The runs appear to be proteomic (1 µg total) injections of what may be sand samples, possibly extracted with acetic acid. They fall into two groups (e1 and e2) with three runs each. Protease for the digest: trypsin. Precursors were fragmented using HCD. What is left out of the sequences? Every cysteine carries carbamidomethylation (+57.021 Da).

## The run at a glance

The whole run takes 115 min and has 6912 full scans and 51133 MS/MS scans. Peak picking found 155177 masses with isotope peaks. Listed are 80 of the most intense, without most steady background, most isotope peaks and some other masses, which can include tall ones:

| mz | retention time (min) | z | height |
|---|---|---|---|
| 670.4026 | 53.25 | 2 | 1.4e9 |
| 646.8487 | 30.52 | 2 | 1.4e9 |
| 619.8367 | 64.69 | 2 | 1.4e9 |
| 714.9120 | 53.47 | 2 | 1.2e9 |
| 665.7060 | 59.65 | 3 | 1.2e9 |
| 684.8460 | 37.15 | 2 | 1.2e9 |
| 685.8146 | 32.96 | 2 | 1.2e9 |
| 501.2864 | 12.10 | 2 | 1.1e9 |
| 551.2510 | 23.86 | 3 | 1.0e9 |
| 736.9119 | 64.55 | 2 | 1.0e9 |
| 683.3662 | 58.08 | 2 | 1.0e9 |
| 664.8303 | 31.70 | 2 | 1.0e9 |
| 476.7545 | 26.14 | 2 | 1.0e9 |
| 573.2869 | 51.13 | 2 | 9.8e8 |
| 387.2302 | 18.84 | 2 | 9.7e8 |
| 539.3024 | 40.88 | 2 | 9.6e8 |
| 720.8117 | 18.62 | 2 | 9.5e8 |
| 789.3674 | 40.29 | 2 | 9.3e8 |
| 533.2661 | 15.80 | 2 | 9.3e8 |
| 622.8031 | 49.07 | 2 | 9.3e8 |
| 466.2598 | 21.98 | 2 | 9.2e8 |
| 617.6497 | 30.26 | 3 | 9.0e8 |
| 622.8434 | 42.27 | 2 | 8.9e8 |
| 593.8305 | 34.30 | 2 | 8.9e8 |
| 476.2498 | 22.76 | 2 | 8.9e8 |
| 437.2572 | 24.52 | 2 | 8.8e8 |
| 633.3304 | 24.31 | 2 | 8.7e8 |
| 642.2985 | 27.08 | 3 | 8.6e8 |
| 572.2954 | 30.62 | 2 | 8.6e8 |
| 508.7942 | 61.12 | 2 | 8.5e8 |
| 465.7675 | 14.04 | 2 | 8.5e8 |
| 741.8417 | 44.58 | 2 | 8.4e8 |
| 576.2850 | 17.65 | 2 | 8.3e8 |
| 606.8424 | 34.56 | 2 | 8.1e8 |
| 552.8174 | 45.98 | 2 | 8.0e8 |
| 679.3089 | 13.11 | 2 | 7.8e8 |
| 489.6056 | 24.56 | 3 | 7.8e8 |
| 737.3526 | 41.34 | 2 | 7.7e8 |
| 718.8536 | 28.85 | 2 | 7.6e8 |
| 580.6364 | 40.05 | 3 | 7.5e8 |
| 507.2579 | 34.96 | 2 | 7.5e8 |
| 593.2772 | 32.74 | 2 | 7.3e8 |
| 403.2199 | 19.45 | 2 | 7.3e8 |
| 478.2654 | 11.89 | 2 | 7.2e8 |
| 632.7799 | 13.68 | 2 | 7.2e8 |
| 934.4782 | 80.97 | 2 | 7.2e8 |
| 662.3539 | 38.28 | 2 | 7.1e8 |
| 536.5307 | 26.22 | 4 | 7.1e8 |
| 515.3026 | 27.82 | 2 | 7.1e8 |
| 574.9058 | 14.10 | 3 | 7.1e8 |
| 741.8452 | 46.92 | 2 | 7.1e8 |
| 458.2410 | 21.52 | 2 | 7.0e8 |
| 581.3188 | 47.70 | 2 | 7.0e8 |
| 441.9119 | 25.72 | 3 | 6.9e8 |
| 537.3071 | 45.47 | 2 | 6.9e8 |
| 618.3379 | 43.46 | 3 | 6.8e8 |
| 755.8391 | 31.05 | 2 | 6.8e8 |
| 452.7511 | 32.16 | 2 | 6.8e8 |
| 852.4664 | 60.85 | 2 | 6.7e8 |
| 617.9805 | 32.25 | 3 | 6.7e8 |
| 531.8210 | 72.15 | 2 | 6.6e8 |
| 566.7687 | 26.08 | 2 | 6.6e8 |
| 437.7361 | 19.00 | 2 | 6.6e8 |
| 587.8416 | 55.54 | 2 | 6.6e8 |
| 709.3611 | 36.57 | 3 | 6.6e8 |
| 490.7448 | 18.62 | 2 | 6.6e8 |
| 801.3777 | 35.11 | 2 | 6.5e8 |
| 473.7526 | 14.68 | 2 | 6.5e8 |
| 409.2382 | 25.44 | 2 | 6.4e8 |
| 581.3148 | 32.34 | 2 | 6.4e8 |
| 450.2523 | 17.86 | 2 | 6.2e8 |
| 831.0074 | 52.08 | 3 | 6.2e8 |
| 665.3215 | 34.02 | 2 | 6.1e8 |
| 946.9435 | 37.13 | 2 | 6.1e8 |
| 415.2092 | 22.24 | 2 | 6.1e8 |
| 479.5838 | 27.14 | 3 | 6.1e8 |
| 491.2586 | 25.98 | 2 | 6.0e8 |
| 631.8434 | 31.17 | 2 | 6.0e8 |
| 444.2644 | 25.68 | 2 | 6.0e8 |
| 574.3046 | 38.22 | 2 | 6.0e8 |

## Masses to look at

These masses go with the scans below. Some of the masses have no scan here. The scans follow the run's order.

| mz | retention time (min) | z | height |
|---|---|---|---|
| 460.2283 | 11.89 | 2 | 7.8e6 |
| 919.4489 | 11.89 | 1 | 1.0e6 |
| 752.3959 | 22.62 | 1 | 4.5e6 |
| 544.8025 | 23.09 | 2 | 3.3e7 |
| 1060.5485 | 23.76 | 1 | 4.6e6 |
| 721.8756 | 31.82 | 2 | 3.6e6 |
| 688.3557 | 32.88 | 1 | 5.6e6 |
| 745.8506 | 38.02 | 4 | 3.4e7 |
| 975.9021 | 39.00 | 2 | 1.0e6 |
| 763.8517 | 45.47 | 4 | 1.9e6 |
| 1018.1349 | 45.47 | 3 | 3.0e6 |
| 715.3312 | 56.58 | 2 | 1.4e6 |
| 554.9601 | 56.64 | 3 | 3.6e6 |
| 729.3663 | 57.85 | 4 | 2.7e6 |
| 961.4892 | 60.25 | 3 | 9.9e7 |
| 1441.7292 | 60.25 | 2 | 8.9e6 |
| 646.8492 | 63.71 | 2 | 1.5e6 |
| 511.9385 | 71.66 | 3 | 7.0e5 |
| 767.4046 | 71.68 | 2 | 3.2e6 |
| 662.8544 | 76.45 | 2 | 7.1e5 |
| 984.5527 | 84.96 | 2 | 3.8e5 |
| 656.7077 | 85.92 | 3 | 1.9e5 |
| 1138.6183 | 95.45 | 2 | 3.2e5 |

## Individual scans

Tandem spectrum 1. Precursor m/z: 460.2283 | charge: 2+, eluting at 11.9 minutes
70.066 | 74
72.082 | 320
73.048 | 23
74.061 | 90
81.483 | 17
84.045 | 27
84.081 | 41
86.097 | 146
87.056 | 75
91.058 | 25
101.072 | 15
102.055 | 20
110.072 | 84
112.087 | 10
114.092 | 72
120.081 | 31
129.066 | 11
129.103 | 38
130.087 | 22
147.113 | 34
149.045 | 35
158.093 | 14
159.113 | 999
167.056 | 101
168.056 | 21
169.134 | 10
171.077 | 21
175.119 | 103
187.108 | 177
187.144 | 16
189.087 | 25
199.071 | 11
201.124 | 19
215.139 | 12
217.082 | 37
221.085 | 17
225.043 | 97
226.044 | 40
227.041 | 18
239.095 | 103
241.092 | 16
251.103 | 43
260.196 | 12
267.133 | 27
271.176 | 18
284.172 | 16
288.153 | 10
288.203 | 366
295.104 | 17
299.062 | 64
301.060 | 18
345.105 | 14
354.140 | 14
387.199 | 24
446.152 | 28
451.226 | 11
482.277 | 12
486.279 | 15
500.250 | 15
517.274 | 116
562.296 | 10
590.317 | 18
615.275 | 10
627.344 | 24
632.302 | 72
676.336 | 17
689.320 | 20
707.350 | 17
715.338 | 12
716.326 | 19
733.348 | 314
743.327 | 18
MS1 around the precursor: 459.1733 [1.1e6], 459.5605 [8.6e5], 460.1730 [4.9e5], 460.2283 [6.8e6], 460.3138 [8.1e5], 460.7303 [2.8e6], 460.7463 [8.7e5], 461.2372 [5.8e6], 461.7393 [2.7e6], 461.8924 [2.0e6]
Peaks accounted for: 175.119 y1, 288.203 y2, 517.274 y4, 632.302 y5, 733.348 y6, 187.108 b2, 288.153 b3, 158.093 y1-NH3, 271.176 y2-NH3, 500.250 y4-NH3, 615.275 y5-NH3, 715.338 y6-H2O, 716.326 y6-NH3, 159.113 a2, 451.226 prec-H2O^2+, 189.087 internal TD-CO, 199.071 internal TD-H2O, 201.124 internal VT, 217.082 internal TD, 345.105 internal DND, 446.152 internal TDND, 72.082 Imm-V, 74.061 Imm-T, 86.097 Imm-L/I, 87.056 Imm-N, 112.087 Imm-R-NH3
Plausible peptides:
  SVTDNDIR: very strong

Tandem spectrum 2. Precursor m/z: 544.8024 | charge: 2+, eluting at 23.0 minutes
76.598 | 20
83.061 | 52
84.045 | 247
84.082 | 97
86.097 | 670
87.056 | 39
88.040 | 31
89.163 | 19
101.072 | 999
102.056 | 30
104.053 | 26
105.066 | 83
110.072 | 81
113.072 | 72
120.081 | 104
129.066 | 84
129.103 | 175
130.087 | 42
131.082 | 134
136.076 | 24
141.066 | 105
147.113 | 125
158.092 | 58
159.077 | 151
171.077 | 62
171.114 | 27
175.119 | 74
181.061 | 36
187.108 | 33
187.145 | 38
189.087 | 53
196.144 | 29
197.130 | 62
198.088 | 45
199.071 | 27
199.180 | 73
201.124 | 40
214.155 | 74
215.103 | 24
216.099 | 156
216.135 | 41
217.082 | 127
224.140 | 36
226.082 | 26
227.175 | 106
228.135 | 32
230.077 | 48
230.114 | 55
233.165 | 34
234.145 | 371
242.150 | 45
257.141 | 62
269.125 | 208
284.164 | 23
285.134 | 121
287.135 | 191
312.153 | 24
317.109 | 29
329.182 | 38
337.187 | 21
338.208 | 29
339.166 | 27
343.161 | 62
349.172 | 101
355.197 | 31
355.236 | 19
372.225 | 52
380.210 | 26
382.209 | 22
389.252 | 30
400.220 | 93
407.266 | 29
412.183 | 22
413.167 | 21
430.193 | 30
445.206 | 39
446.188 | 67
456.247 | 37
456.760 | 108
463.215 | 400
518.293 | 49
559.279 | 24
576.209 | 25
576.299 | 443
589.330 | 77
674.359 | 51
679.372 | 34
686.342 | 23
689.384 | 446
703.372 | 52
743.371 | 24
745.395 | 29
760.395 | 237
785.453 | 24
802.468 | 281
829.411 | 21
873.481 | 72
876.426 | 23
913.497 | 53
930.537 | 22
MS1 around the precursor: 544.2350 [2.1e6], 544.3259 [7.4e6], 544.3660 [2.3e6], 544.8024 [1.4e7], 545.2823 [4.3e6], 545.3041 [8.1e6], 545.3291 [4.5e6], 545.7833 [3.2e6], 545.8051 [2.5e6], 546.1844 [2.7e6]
Peaks accounted for: 147.113 y1, 234.145 y2, 689.384 y7, 216.099 b2, 329.182 b3, 400.220 b4, 129.103 y1-H2O, 130.087 y1-NH3, 216.135 y2-H2O, 198.088 b2-H2O, 199.071 b2-NH3, 312.153 b3-NH3, 382.209 b4-H2O, 372.225 a4, 230.114 internal ATG, 355.197 internal GIPS, 84.082 Imm-K-NH3, 86.097 Imm-L/I, 87.056 Imm-N
Plausible peptides:
  TNLATGIPSSK: weak
  ASQLASSISPK: very weak

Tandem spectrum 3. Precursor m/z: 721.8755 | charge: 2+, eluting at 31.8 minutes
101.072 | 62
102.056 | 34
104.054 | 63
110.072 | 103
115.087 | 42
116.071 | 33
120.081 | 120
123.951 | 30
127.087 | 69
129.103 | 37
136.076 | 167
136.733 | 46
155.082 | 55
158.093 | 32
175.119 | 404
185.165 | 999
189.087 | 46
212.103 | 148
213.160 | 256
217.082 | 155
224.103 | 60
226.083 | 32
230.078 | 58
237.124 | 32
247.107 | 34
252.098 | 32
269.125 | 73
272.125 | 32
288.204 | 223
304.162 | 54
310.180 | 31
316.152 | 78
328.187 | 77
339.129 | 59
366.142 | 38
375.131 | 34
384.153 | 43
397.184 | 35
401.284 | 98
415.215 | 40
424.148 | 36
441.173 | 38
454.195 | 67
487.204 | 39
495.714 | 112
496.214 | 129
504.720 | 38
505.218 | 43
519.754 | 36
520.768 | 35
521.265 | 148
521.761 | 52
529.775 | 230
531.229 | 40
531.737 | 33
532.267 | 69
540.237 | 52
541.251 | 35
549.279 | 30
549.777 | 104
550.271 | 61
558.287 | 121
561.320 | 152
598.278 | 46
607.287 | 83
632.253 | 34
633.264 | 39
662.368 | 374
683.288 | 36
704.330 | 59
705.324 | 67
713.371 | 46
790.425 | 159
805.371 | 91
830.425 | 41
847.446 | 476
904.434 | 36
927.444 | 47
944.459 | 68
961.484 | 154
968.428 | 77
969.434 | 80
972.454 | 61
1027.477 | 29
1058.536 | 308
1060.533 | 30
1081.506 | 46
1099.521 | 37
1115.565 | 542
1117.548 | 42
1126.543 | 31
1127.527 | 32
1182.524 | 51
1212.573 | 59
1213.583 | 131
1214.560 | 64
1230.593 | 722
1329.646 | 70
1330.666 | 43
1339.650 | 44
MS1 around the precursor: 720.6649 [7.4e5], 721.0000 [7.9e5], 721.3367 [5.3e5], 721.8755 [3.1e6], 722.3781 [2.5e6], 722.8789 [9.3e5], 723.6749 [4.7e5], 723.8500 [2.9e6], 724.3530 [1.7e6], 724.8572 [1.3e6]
Peaks accounted for: 175.119 y1, 288.204 y2, 401.284 y3, 561.320 y4, 662.368 y5, 790.425 y6, 847.446 y7, 961.484 y8, 1058.536 y9, 529.775 y9^2+, 1115.565 y10, 558.287 y10^2+, 1230.593 y11, 213.160 b2, 328.187 b3, 158.093 y1-NH3, 830.425 y7-NH3, 944.459 y8-NH3, 520.768 y9-H2O^2+, 521.265 y9-NH3^2+, 549.279 y10-H2O^2+, 549.777 y10-NH3^2+, 1212.573 y11-H2O, 607.287 y11-NH3^2+, 310.180 b3-H2O, 185.165 a2, 127.087 internal GP-CO, 155.082 internal GP, 212.103 internal PN, 269.125 internal GPN, 272.125 internal VDG, 384.153 internal DGPN, 397.184 internal PNGQ, 101.072 Imm-Q
Plausible peptides:
  IVDGPNGQTCILR: very strong

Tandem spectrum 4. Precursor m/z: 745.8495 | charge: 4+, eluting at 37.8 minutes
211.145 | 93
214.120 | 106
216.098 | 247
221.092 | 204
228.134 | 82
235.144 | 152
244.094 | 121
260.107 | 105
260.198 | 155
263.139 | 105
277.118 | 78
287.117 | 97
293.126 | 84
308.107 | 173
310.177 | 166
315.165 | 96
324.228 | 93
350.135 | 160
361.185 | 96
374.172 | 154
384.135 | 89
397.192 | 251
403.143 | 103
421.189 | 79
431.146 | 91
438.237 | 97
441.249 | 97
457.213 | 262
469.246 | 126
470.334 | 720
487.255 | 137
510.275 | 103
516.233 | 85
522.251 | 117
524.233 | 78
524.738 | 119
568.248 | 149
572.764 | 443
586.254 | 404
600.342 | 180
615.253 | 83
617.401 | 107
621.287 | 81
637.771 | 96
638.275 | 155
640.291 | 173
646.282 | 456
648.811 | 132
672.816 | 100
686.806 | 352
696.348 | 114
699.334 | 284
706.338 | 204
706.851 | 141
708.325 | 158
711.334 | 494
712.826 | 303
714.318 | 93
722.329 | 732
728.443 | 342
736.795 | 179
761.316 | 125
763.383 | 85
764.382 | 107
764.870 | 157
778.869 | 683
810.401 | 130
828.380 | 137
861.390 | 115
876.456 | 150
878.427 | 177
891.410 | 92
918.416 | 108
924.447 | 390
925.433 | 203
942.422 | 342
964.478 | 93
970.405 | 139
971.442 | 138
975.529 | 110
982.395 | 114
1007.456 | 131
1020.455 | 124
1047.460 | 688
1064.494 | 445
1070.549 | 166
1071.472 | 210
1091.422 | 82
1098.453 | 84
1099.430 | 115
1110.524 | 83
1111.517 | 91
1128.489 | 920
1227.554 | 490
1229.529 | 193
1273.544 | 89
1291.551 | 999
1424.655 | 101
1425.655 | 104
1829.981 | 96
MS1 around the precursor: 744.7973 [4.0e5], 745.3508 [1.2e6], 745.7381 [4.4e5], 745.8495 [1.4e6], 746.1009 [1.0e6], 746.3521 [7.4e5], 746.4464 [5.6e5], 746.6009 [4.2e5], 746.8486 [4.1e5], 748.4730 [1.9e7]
Peaks accounted for: 438.237 y3, 640.291 y5, 711.334 y6, 810.401 y7, 924.447 y8, 1110.524 y10, 1424.655 y13, 712.826 y13^2+, 861.390 b7, 918.416 b8, 1047.460 b9, 524.233 b9^2+, 572.764 b10^2+, 621.287 b11^2+, 686.806 b12^2+, 722.329 b13^2+, 778.869 b14^2+, 397.192 y7-NH3^2+, 706.338 b6-H2O, 1425.655 b13-H2O, 1020.455 b19-NH3^2+, 510.275 internal PPMAL, 615.253 internal PGCSVN, 1111.517 y10 13C
Plausible peptides:
  HRDESVHGEPPMALPGCSVNVASDYQK: very strong
Likely co-fragmented peptide: VVYGENEIEM(ox)YK (2+, m/z 745.35): 310.177 y2, 457.213 y3, 586.254 y4, 699.334 y5, 828.380 y6, 942.422 y7, 1071.472 y8, 1128.489 y9, 1291.551 y10

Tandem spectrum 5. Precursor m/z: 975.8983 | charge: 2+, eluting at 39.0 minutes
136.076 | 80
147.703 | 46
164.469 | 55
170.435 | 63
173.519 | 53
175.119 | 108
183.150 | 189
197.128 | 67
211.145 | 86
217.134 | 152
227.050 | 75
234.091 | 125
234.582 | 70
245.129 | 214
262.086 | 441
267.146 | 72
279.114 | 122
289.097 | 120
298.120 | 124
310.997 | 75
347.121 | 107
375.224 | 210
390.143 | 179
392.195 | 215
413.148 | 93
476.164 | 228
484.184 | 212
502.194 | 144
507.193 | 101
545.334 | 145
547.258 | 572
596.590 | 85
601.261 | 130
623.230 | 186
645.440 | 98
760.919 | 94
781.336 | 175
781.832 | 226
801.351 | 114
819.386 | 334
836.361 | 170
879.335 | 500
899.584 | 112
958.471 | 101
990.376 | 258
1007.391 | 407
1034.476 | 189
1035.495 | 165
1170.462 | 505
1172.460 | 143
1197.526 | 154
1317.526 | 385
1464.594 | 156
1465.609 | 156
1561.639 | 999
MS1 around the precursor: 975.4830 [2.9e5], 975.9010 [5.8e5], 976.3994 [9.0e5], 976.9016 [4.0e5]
Peaks accounted for: 175.119 y1, 547.258 y5, 879.335 y8, 1007.391 y9, 1170.462 y10, 1317.526 y11, 1464.594 y12, 1561.639 y13, 262.086 b2, 390.143 b3, 781.336 b6, 990.376 y9-NH3, 836.361 y14-H2O^2+, 234.091 a2, 217.134 internal PF-CO, 245.129 internal PF, 289.097 internal CQ, 392.195 internal PFF, 136.076 Imm-Y, 1465.609 y12 13C
Plausible peptides:
  TCQPFFYQGCDGNSNR: very strong

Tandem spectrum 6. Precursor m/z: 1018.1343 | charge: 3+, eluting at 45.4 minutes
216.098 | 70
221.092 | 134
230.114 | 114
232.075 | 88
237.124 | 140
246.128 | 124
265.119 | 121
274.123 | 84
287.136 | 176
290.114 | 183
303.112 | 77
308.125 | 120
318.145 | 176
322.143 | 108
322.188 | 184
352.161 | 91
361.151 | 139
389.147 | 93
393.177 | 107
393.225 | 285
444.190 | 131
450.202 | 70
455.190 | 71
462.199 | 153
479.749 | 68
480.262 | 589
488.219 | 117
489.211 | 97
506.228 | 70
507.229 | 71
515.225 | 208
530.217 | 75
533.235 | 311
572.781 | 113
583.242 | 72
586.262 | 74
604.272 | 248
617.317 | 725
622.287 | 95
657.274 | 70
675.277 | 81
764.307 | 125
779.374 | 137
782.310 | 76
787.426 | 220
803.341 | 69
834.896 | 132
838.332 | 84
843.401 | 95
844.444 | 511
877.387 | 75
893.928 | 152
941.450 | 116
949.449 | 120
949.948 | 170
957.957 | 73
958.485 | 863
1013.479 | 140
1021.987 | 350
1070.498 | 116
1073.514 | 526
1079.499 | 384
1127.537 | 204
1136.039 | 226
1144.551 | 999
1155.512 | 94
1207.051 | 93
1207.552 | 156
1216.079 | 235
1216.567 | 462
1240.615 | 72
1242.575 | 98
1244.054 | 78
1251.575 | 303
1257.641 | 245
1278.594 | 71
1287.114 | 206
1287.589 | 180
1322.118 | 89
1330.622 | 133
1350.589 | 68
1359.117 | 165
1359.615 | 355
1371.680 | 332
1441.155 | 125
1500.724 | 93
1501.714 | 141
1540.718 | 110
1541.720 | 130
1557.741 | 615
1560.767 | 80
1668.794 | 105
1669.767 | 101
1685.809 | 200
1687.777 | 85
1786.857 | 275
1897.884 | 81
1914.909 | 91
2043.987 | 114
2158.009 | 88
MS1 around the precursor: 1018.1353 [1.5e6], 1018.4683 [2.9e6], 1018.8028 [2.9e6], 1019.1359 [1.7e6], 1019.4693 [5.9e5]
Peaks accounted for: 322.188 y2, 393.225 y3, 480.262 y4, 617.317 y5, 787.426 y7, 844.444 y8, 958.485 y9, 479.749 y9^2+, 1073.514 y10, 1144.551 y11, 572.781 y11^2+, 1257.641 y12, 1371.680 y13, 1500.724 y14, 1557.741 y15, 779.374 y15^2+, 1685.809 y16, 843.401 y16^2+, 1786.857 y17, 893.928 y17^2+, 1914.909 y18, 957.957 y18^2+, 1021.987 y20^2+, 2158.009 y21, 1079.499 y21^2+, 1136.039 y22^2+, 1216.079 y23^2+, 1251.575 y24^2+, 1287.114 y25^2+, 1330.622 y26^2+, 1359.117 y27^2+, 393.177 b4, 622.287 b7, 782.310 b8, 941.450 y9-NH3, 1127.537 y11-NH3, 1240.615 y12-NH3, 1540.718 y15-NH3, 1668.794 y16-NH3, 834.896 y16-NH3^2+, 1897.884 y18-NH3, 949.449 y18-NH3^2+, 1013.479 y20-NH3^2+, 1070.498 y21-H2O^2+, 1207.051 y23-H2O^2+, 1207.552 y23-NH3^2+, 1242.575 y24-H2O^2+, 1278.594 y25-NH3^2+, 1322.118 y26-NH3^2+, 318.145 b3-H2O, 462.199 b5-H2O, 533.235 b6-H2O, 604.272 b7-H2O, 764.307 b8-H2O, 877.387 b9-H2O, 1350.589 b14-NH3, 216.098 internal GSA, 221.092 internal YG, 230.114 internal QT, 232.075 internal AC, 237.124 internal TY-CO, 246.128 internal CI-CO, 265.119 internal TY, 274.123 internal CI, 287.136 internal TQG, 290.114 internal YGS-H2O, 303.112 internal AAC, 308.125 internal YGS, 322.143 internal TYG, 389.147 internal CID, 949.948 y18-NH3^2+ 13C, 1359.615 y27^2+ 13C, 1501.714 y14 13C, 1541.720 y15-NH3 13C
Plausible peptides:
  ATYGSAACIDGAQTQGENIADNGGIHSAFR: very strong

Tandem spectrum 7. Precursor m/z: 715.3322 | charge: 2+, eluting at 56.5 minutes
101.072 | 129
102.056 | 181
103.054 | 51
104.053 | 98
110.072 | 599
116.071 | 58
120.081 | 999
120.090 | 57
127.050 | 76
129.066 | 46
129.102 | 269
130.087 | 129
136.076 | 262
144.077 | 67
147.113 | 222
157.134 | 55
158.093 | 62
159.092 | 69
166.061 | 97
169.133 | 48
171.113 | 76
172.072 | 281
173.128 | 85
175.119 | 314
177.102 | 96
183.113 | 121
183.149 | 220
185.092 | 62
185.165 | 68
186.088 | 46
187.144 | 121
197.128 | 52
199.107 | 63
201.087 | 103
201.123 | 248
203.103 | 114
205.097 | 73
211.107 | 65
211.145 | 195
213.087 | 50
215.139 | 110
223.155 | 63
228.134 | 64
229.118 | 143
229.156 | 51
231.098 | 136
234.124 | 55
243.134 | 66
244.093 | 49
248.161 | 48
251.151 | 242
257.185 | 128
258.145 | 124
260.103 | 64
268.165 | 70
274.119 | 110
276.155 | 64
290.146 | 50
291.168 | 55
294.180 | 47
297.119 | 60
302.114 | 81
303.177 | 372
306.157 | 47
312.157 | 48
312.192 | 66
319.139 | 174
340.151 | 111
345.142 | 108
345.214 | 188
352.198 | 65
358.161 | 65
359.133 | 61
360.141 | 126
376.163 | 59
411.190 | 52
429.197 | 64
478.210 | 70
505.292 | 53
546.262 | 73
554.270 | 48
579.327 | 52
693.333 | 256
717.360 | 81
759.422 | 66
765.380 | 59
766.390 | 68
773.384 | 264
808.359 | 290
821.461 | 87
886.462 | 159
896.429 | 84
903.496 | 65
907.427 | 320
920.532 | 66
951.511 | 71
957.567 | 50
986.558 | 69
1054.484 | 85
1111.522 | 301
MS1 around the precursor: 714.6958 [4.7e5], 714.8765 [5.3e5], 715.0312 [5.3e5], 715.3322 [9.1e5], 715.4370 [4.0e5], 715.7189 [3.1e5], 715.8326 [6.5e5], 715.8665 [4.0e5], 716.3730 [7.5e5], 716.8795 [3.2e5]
Peaks accounted for: 175.119 y1, 303.177 y2, 546.262 y4, 693.333 y5, 808.359 y6, 907.427 y7, 1054.484 y8, 1111.522 y9, 172.072 b2, 319.139 b3, 376.163 b4, 158.093 y1-NH3, 302.114 b3-NH3, 359.133 b4-NH3, 144.077 a2, 101.072 Imm-Q, 120.081 Imm-F
Plausible peptides:
  NGFGFVDFQDQR: very strong

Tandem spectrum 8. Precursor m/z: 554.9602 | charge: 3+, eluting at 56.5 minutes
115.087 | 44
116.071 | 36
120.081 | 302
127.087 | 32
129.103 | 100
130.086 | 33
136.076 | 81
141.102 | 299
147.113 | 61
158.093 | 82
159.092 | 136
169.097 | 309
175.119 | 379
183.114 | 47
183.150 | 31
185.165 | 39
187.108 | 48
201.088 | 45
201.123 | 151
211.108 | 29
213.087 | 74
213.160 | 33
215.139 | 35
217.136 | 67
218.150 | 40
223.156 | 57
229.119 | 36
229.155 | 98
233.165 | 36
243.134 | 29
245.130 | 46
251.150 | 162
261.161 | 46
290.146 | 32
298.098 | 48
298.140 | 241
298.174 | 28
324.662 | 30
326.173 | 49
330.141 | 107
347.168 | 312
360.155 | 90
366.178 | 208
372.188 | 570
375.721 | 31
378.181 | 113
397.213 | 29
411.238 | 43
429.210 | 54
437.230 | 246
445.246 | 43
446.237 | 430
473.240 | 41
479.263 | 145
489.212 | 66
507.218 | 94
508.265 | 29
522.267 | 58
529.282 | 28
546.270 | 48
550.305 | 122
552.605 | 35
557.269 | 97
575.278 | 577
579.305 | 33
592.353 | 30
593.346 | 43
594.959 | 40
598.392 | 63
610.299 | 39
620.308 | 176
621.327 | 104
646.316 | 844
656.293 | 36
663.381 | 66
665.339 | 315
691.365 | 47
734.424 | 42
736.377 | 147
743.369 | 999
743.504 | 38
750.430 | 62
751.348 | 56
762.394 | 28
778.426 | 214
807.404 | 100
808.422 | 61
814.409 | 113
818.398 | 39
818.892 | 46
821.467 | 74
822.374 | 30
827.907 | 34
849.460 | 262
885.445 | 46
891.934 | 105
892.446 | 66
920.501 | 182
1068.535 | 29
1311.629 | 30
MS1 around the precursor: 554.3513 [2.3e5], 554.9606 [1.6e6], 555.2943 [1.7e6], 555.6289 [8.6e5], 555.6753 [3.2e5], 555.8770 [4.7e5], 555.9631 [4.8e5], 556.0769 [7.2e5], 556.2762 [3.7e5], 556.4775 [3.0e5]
Peaks accounted for: 175.119 y1, 290.146 y2, 347.168 y3, 446.237 y4, 575.278 y5, 646.316 y6, 743.369 y7, 372.188 y7^2+, 814.409 y8, 885.445 y9, 437.230 b3, 665.339 b5, 778.426 b6, 849.460 b7, 920.501 b8, 158.093 y1-NH3, 330.141 y3-NH3, 429.210 y4-NH3, 557.269 y5-H2O, 750.430 a6, 821.467 a7, 141.102 internal AP-CO, 169.097 internal AP, 201.088 internal AE, 201.123 internal LD-CO, 223.156 internal LH-CO, 229.119 internal LD, 251.150 internal LH, 298.140 internal PAE, 366.178 internal HLD, 479.263 internal LHLD, 159.092 Imm-W
Plausible peptides:
  WLHLDIAAPAEVGDR: very strong

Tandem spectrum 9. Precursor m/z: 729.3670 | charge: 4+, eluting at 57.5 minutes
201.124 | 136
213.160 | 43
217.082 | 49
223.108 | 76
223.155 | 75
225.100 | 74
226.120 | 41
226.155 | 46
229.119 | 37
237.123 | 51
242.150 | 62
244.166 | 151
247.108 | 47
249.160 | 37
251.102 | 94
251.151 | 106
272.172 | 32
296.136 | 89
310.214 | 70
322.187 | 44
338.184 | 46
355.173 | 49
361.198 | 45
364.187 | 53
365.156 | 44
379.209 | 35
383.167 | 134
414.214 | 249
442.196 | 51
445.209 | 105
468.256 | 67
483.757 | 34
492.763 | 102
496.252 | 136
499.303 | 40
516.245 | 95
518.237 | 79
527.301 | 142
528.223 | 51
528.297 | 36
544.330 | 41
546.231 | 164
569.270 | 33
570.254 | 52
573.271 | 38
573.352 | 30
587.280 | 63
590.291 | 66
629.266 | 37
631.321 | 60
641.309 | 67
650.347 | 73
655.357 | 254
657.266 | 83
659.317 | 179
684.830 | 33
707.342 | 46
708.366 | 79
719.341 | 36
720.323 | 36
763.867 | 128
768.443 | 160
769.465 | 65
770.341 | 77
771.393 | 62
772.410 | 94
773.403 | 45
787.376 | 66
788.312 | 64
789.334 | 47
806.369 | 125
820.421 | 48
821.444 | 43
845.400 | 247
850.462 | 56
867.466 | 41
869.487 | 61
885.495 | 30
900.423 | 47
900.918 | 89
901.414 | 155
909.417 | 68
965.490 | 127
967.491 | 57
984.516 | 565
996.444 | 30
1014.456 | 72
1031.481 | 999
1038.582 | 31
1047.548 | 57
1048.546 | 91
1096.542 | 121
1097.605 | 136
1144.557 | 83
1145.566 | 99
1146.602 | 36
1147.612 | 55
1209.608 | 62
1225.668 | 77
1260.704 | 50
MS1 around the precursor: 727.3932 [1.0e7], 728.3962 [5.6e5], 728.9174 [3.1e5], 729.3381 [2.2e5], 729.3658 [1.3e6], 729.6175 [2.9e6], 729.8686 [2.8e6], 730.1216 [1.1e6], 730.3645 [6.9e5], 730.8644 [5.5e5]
Peaks accounted for: 244.166 y2, 590.291 y4, 719.341 y5, 806.369 y6, 1031.481 y8, 516.245 y8^2+, 1144.557 y9, 641.309 y10^2+, 684.830 y11^2+, 763.867 y13^2+, 845.400 y14^2+, 909.417 y15^2+, 414.214 b3, 527.301 b4, 655.357 b5, 768.443 b6, 869.487 b7, 984.516 b8, 492.763 b8^2+, 1097.605 b9, 1225.668 b10, 226.155 y2-H2O, 445.209 y3-NH3, 223.108 y3-NH3^2+, 573.271 y4-NH3, 789.334 y6-NH3, 1014.456 y8-NH3, 900.423 y15-H2O^2+, 900.918 y15-NH3^2+, 967.491 b8-NH3, 483.757 b8-H2O^2+, 249.160 a2, 499.303 a4, 201.124 internal DI-CO, 217.082 internal TD, 223.155 internal IH-CO, 225.100 internal SH, 226.120 internal PQ, 229.119 internal DI, 242.150 internal LQ, 251.102 internal YS, 251.151 internal IH, 296.136 internal ASH, 338.184 internal SHI, 379.209 internal HLQ, 383.167 internal SASH, 442.196 internal PQSE, 570.254 internal PQSEQ, 901.414 y15-NH3^2+ 13C, 1145.566 y9 13C
Plausible peptides:
  YIHLQLTDIQYSASHIPQSEQW(diox)PK: strong

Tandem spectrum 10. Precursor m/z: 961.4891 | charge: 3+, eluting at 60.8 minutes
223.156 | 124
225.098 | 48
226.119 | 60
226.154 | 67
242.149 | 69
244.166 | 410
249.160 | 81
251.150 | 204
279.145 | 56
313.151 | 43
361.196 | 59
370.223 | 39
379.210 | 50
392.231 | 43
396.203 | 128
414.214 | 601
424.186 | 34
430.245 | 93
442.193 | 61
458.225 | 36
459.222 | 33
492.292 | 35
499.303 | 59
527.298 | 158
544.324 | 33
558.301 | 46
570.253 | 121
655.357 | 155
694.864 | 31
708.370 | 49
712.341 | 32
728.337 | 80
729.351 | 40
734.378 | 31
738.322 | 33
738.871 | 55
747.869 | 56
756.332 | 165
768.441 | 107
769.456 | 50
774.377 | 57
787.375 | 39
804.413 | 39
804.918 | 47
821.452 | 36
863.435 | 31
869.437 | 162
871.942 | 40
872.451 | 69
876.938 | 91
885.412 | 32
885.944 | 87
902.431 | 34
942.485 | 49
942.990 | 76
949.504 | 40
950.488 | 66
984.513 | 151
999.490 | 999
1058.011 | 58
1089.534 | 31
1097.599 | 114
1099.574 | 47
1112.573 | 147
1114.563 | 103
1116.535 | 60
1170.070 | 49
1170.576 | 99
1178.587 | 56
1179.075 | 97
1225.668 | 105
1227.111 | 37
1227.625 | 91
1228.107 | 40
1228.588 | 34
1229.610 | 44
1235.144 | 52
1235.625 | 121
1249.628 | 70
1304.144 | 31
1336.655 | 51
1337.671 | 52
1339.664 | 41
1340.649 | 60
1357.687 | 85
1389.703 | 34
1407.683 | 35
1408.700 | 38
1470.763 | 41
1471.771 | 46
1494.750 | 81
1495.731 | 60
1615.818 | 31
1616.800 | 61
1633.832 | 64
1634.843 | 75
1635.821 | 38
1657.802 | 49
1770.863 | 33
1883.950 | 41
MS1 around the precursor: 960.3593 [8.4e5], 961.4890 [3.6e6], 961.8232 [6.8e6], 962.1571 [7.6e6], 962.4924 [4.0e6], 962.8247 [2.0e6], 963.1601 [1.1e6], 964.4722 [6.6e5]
Relative to scan 9, the neutral mass is about 31.99 Da lighter. Recurring here: that scan's b3, b4, b5, b6, b8, b9, b10 and y2. Moved by the same mass, divided by the ion's charge: scan 9's y4 to 558.301, y6 to 774.377, y8 to 999.490, y9 to 1112.573, y13^2+ to 747.869.
Peaks accounted for: 244.166 y2, 430.245 y3, 558.301 y4, 774.377 y6, 902.431 y7, 999.490 y8, 1112.573 y9, 1249.628 y10, 1336.655 y11, 1494.750 y13, 747.869 y13^2+, 1657.802 y14, 1058.011 y18^2+, 1114.563 y19^2+, 1178.587 y20^2+, 869.437 y22^3+, 414.214 b3, 527.298 b4, 655.357 b5, 768.441 b6, 984.513 b8, 1097.599 b9, 1225.668 b10, 694.864 b11^2+, 1633.832 b14, 1770.863 b15, 885.944 b15^2+, 1883.950 b16, 942.485 b16^2+, 1227.111 b21^2+, 226.154 y2-H2O, 885.412 y7-NH3, 1389.703 y12-H2O, 738.871 y13-H2O^2+, 1170.070 y20-NH3^2+, 396.203 b3-H2O, 1615.818 b14-H2O, 1616.800 b14-NH3, 876.938 b15-H2O^2+, 249.160 a2, 499.303 a4, 223.156 internal IH-CO, 225.098 internal SH, 226.119 internal PQ, 242.149 internal LQ, 251.150 internal IH, 313.151 internal PQS, 379.210 internal HLQ, 442.193 internal PQSE, 458.225 internal QLTD, 492.292 internal IHLQ, 570.253 internal PQSEQ, 756.332 internal PQSEQW, 942.990 b16^2+ 13C, 1170.576 y20-NH3^2+ 13C, 1634.843 b14 13C
Plausible peptides:
  YIHLQLTDIQYSASHIPQSEQWPK: very strong

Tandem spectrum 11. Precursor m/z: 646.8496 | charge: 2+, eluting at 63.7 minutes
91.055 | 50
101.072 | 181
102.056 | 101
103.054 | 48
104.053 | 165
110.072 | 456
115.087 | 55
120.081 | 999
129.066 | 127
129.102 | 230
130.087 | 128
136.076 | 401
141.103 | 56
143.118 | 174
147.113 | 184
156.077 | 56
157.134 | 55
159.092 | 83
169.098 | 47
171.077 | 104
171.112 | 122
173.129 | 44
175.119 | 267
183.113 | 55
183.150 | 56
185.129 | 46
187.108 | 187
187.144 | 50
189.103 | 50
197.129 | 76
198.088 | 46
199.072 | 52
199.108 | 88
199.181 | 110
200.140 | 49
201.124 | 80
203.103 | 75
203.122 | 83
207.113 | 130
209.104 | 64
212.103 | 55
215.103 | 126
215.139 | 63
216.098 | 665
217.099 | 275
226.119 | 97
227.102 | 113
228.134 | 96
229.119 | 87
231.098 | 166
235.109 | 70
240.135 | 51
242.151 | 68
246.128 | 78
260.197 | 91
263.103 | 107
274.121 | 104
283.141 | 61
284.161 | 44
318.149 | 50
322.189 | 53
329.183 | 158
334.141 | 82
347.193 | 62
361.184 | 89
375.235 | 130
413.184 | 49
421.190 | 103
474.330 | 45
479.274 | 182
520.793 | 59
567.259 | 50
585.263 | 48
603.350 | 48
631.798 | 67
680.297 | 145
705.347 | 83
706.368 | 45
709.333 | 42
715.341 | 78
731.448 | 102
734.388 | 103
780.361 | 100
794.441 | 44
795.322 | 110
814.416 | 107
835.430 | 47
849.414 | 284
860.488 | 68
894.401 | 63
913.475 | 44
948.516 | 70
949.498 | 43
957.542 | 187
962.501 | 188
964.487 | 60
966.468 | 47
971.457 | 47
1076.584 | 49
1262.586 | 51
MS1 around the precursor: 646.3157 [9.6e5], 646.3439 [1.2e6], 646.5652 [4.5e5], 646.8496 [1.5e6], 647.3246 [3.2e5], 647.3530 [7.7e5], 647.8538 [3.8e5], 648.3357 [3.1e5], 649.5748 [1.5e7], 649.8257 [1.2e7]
Peaks accounted for: 147.113 y1, 260.197 y2, 474.330 y4, 731.448 y6, 860.488 y7, 957.542 y8, 479.274 y8^2+, 235.109 b2, 129.102 y1-H2O, 130.087 y1-NH3, 520.793 y9-H2O^2+, 217.099 b2-H2O, 318.149 b3-H2O, 207.113 a2, 413.184 internal PEW, 102.056 Imm-E, 120.081 Imm-F, 159.092 Imm-W
Plausible peptides:
  FSTPEWATILK: very strong

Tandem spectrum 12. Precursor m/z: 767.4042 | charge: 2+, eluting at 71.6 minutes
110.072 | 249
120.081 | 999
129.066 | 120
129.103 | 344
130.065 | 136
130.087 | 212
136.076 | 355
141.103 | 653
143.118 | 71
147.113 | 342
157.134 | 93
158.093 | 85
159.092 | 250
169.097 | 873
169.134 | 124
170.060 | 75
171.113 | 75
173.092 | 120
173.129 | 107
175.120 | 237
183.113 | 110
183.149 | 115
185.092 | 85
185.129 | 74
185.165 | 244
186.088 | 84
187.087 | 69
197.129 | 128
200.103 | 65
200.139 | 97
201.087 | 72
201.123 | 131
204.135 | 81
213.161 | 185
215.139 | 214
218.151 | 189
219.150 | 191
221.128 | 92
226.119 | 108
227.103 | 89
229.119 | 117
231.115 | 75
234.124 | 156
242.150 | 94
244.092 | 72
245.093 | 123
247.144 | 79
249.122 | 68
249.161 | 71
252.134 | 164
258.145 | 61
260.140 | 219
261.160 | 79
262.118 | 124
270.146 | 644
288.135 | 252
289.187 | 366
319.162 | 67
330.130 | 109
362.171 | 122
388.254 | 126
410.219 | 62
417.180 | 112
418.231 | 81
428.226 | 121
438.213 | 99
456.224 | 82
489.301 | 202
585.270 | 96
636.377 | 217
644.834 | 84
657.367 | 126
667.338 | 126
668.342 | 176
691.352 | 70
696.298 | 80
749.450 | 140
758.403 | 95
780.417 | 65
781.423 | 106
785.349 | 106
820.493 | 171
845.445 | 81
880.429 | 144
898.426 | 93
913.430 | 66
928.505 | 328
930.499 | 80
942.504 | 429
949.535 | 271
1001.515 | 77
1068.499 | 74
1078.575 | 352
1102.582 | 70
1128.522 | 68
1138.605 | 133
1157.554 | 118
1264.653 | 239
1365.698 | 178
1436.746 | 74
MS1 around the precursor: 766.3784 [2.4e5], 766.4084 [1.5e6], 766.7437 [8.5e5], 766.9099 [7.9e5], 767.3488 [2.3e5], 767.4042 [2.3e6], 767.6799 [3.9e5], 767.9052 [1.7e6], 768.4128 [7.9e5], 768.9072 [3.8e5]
Peaks accounted for: 147.113 y1, 218.151 y2, 289.187 y3, 388.254 y4, 489.301 y5, 636.377 y6, 749.450 y7, 820.493 y8, 949.535 y9, 1078.575 y10, 1264.653 y11, 1365.698 y12, 1436.746 y13, 169.097 b2, 270.146 b3, 456.224 b4, 585.270 b5, 785.349 b7, 898.426 b8, 129.103 y1-H2O, 130.087 y1-NH3, 200.139 y2-H2O, 201.123 y2-NH3, 252.134 b3-H2O, 438.213 b4-H2O, 696.298 b6-H2O, 880.429 b8-H2O, 1128.522 b10-H2O, 141.103 a2, 242.150 a3, 428.226 a4, 758.403 prec-H2O^2+, 143.118 internal VA-CO, 157.134 internal AL-CO, 171.113 internal VA, 173.092 internal AT, 185.129 internal AL, 201.087 internal EA, 221.128 internal FT-CO, 231.115 internal FT-H2O, 249.122 internal FT, 260.140 internal TW-CO, 261.160 internal LF, 288.135 internal TW, 330.130 internal EEA, 417.180 internal TWE, 120.081 Imm-F, 159.092 Imm-W
Plausible peptides:
  PATWEEALFTVAAK: very strong

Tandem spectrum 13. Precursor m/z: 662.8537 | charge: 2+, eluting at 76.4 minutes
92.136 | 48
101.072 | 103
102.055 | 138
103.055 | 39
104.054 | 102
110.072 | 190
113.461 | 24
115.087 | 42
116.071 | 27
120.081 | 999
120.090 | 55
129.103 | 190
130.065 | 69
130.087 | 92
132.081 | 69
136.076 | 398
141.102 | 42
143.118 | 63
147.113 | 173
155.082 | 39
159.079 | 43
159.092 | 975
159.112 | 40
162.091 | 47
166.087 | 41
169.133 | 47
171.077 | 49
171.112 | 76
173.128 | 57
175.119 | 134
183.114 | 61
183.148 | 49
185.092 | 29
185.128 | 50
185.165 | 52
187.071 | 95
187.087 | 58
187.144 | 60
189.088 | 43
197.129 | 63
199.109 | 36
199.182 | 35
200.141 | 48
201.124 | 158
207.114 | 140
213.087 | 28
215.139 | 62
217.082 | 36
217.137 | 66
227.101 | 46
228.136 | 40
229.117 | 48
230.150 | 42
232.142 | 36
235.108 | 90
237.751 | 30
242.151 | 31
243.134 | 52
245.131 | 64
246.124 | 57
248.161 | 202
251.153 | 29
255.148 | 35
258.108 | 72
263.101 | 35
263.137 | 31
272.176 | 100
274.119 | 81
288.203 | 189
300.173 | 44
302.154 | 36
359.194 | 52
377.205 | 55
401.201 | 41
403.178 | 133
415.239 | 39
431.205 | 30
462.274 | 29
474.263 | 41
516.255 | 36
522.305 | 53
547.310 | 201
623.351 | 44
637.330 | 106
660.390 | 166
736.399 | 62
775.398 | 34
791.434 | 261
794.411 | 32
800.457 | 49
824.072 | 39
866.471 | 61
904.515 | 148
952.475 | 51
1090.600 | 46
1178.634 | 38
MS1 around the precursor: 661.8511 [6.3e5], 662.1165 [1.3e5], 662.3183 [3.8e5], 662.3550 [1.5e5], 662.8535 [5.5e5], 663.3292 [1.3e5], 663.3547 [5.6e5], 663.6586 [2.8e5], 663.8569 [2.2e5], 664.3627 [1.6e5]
Peaks accounted for: 147.113 y1, 248.161 y2, 377.205 y3, 547.310 y5, 660.390 y6, 791.434 y7, 904.515 y8, 1090.600 y9, 235.108 b2, 129.103 y1-H2O, 130.087 y1-NH3, 230.150 y2-H2O, 359.194 y3-H2O, 403.178 b3-H2O, 516.255 b4-H2O, 207.114 a2, 143.118 internal LG-CO, 171.112 internal LG, 215.139 internal LE-CO, 217.137 internal LM-CO, 243.134 internal LE, 245.131 internal LM, 246.124 internal SW-CO, 272.176 internal WL-CO, 274.119 internal SW, 300.173 internal WL, 302.154 internal MLG, 401.201 internal GLET, 415.239 internal LMLG, 102.055 Imm-E, 104.054 Imm-M, 120.081 Imm-F, 159.092 Imm-W
Plausible peptides:
  FSWLMLGLETK: very strong

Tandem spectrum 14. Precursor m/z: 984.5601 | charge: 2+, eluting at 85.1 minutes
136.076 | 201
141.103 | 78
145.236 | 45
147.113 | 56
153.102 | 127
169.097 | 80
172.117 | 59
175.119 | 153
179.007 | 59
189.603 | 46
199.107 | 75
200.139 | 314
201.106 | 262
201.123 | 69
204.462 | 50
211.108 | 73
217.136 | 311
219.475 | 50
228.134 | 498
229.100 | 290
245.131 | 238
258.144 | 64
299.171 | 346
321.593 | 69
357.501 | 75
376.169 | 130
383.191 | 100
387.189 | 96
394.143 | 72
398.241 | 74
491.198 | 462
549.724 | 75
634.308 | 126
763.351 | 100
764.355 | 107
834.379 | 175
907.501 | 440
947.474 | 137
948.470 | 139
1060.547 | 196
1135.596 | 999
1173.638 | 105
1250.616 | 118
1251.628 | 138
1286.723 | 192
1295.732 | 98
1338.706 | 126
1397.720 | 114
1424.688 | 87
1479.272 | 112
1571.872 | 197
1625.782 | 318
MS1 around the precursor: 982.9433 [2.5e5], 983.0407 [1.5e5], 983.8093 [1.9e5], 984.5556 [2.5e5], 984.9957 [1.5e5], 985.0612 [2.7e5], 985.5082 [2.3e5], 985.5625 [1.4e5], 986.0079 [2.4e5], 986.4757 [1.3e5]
Peaks accounted for: 147.113 y1, 634.308 y5, 763.351 y6, 834.379 y7, 947.474 y8, 1060.547 y9, 1173.638 y10, 1286.723 y11, 228.134 b2, 299.171 b3, 398.241 b4, 258.144 y2-H2O, 387.189 y3-H2O, 211.108 b2-NH3, 200.139 a2, 948.470 y8 13C
Plausible peptides:
  NIAVGGGLLLLLAETQEEK: very strong

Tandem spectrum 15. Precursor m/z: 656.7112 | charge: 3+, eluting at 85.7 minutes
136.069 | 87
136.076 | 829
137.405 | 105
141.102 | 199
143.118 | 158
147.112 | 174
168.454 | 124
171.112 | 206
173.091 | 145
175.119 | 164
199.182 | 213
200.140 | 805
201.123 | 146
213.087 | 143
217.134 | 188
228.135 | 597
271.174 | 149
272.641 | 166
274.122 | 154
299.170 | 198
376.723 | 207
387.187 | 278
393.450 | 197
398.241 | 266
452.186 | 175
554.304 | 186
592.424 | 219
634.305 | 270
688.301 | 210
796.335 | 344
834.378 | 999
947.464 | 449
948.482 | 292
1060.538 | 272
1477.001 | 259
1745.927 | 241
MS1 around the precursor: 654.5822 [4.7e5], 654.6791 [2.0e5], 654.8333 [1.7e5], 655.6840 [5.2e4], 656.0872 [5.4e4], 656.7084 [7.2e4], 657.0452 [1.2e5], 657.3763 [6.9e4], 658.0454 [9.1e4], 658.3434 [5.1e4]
Same neutral mass as scan 14, in a different charge state. Recurring here: that scan's b2, b3, b4, y1, y5, y7, y8 and y9.
Peaks accounted for: 147.112 y1, 634.305 y5, 834.378 y7, 947.464 y8, 1060.538 y9, 228.135 b2, 299.170 b3, 398.241 b4, 387.187 y3-H2O, 200.140 a2, 271.174 a3, 143.118 internal AV-CO, 171.112 internal AV
Plausible peptides:
  NIAVGGGLLLLLAETQEEK: strong

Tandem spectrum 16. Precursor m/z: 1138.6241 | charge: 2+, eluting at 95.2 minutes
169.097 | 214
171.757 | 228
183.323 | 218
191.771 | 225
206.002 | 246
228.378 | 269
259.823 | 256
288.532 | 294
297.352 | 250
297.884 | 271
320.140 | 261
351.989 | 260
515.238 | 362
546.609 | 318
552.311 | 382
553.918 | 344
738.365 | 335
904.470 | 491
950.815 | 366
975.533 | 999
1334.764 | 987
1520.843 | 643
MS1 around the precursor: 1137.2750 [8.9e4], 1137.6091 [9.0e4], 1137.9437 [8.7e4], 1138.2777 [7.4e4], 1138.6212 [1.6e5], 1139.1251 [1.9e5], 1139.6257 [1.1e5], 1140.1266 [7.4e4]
Peaks accounted for: 975.533 y9, 1334.764 y12, 1520.843 y14, 515.238 b6, 738.365 b8-H2O, 169.097 internal PA
Plausible peptides:
  LSGADALQSVFLVASPADVFLR: weak

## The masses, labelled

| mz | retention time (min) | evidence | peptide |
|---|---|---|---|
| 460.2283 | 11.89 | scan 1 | SVTDNDIR |
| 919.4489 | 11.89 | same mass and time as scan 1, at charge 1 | SVTDNDIR |
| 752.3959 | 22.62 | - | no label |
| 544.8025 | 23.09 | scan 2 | TNLATGIPSSK (uncertain) |
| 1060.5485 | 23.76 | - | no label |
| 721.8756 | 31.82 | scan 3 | IVDGPNGQTCILR |
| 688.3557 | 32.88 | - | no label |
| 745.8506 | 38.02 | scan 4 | HRDESVHGEPPMALPGCSVNVASDYQK |
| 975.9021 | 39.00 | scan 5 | TCQPFFYQGCDGNSNR |
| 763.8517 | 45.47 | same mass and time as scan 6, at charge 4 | ATYGSAACIDGAQTQGENIADNGGIHSAFR |
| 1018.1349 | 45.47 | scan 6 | ATYGSAACIDGAQTQGENIADNGGIHSAFR |
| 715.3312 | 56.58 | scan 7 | NGFGFVDFQDQR |
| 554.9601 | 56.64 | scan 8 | WLHLDIAAPAEVGDR |
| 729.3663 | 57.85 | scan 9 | YIHLQLTDIQYSASHIPQSEQW(diox)PK |
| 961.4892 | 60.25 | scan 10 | YIHLQLTDIQYSASHIPQSEQWPK |
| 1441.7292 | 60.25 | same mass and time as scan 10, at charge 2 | YIHLQLTDIQYSASHIPQSEQWPK |
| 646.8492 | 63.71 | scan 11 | FSTPEWATILK |
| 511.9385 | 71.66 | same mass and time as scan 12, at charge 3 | PATWEEALFTVAAK |
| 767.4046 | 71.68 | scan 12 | PATWEEALFTVAAK |
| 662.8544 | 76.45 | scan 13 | FSWLMLGLETK |
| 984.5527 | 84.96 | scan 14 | NIAVGGGLLLLLAETQEEK |
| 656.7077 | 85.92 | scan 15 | NIAVGGGLLLLLAETQEEK |
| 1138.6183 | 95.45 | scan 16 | LSGADALQSVFLVASPADVFLR (uncertain) |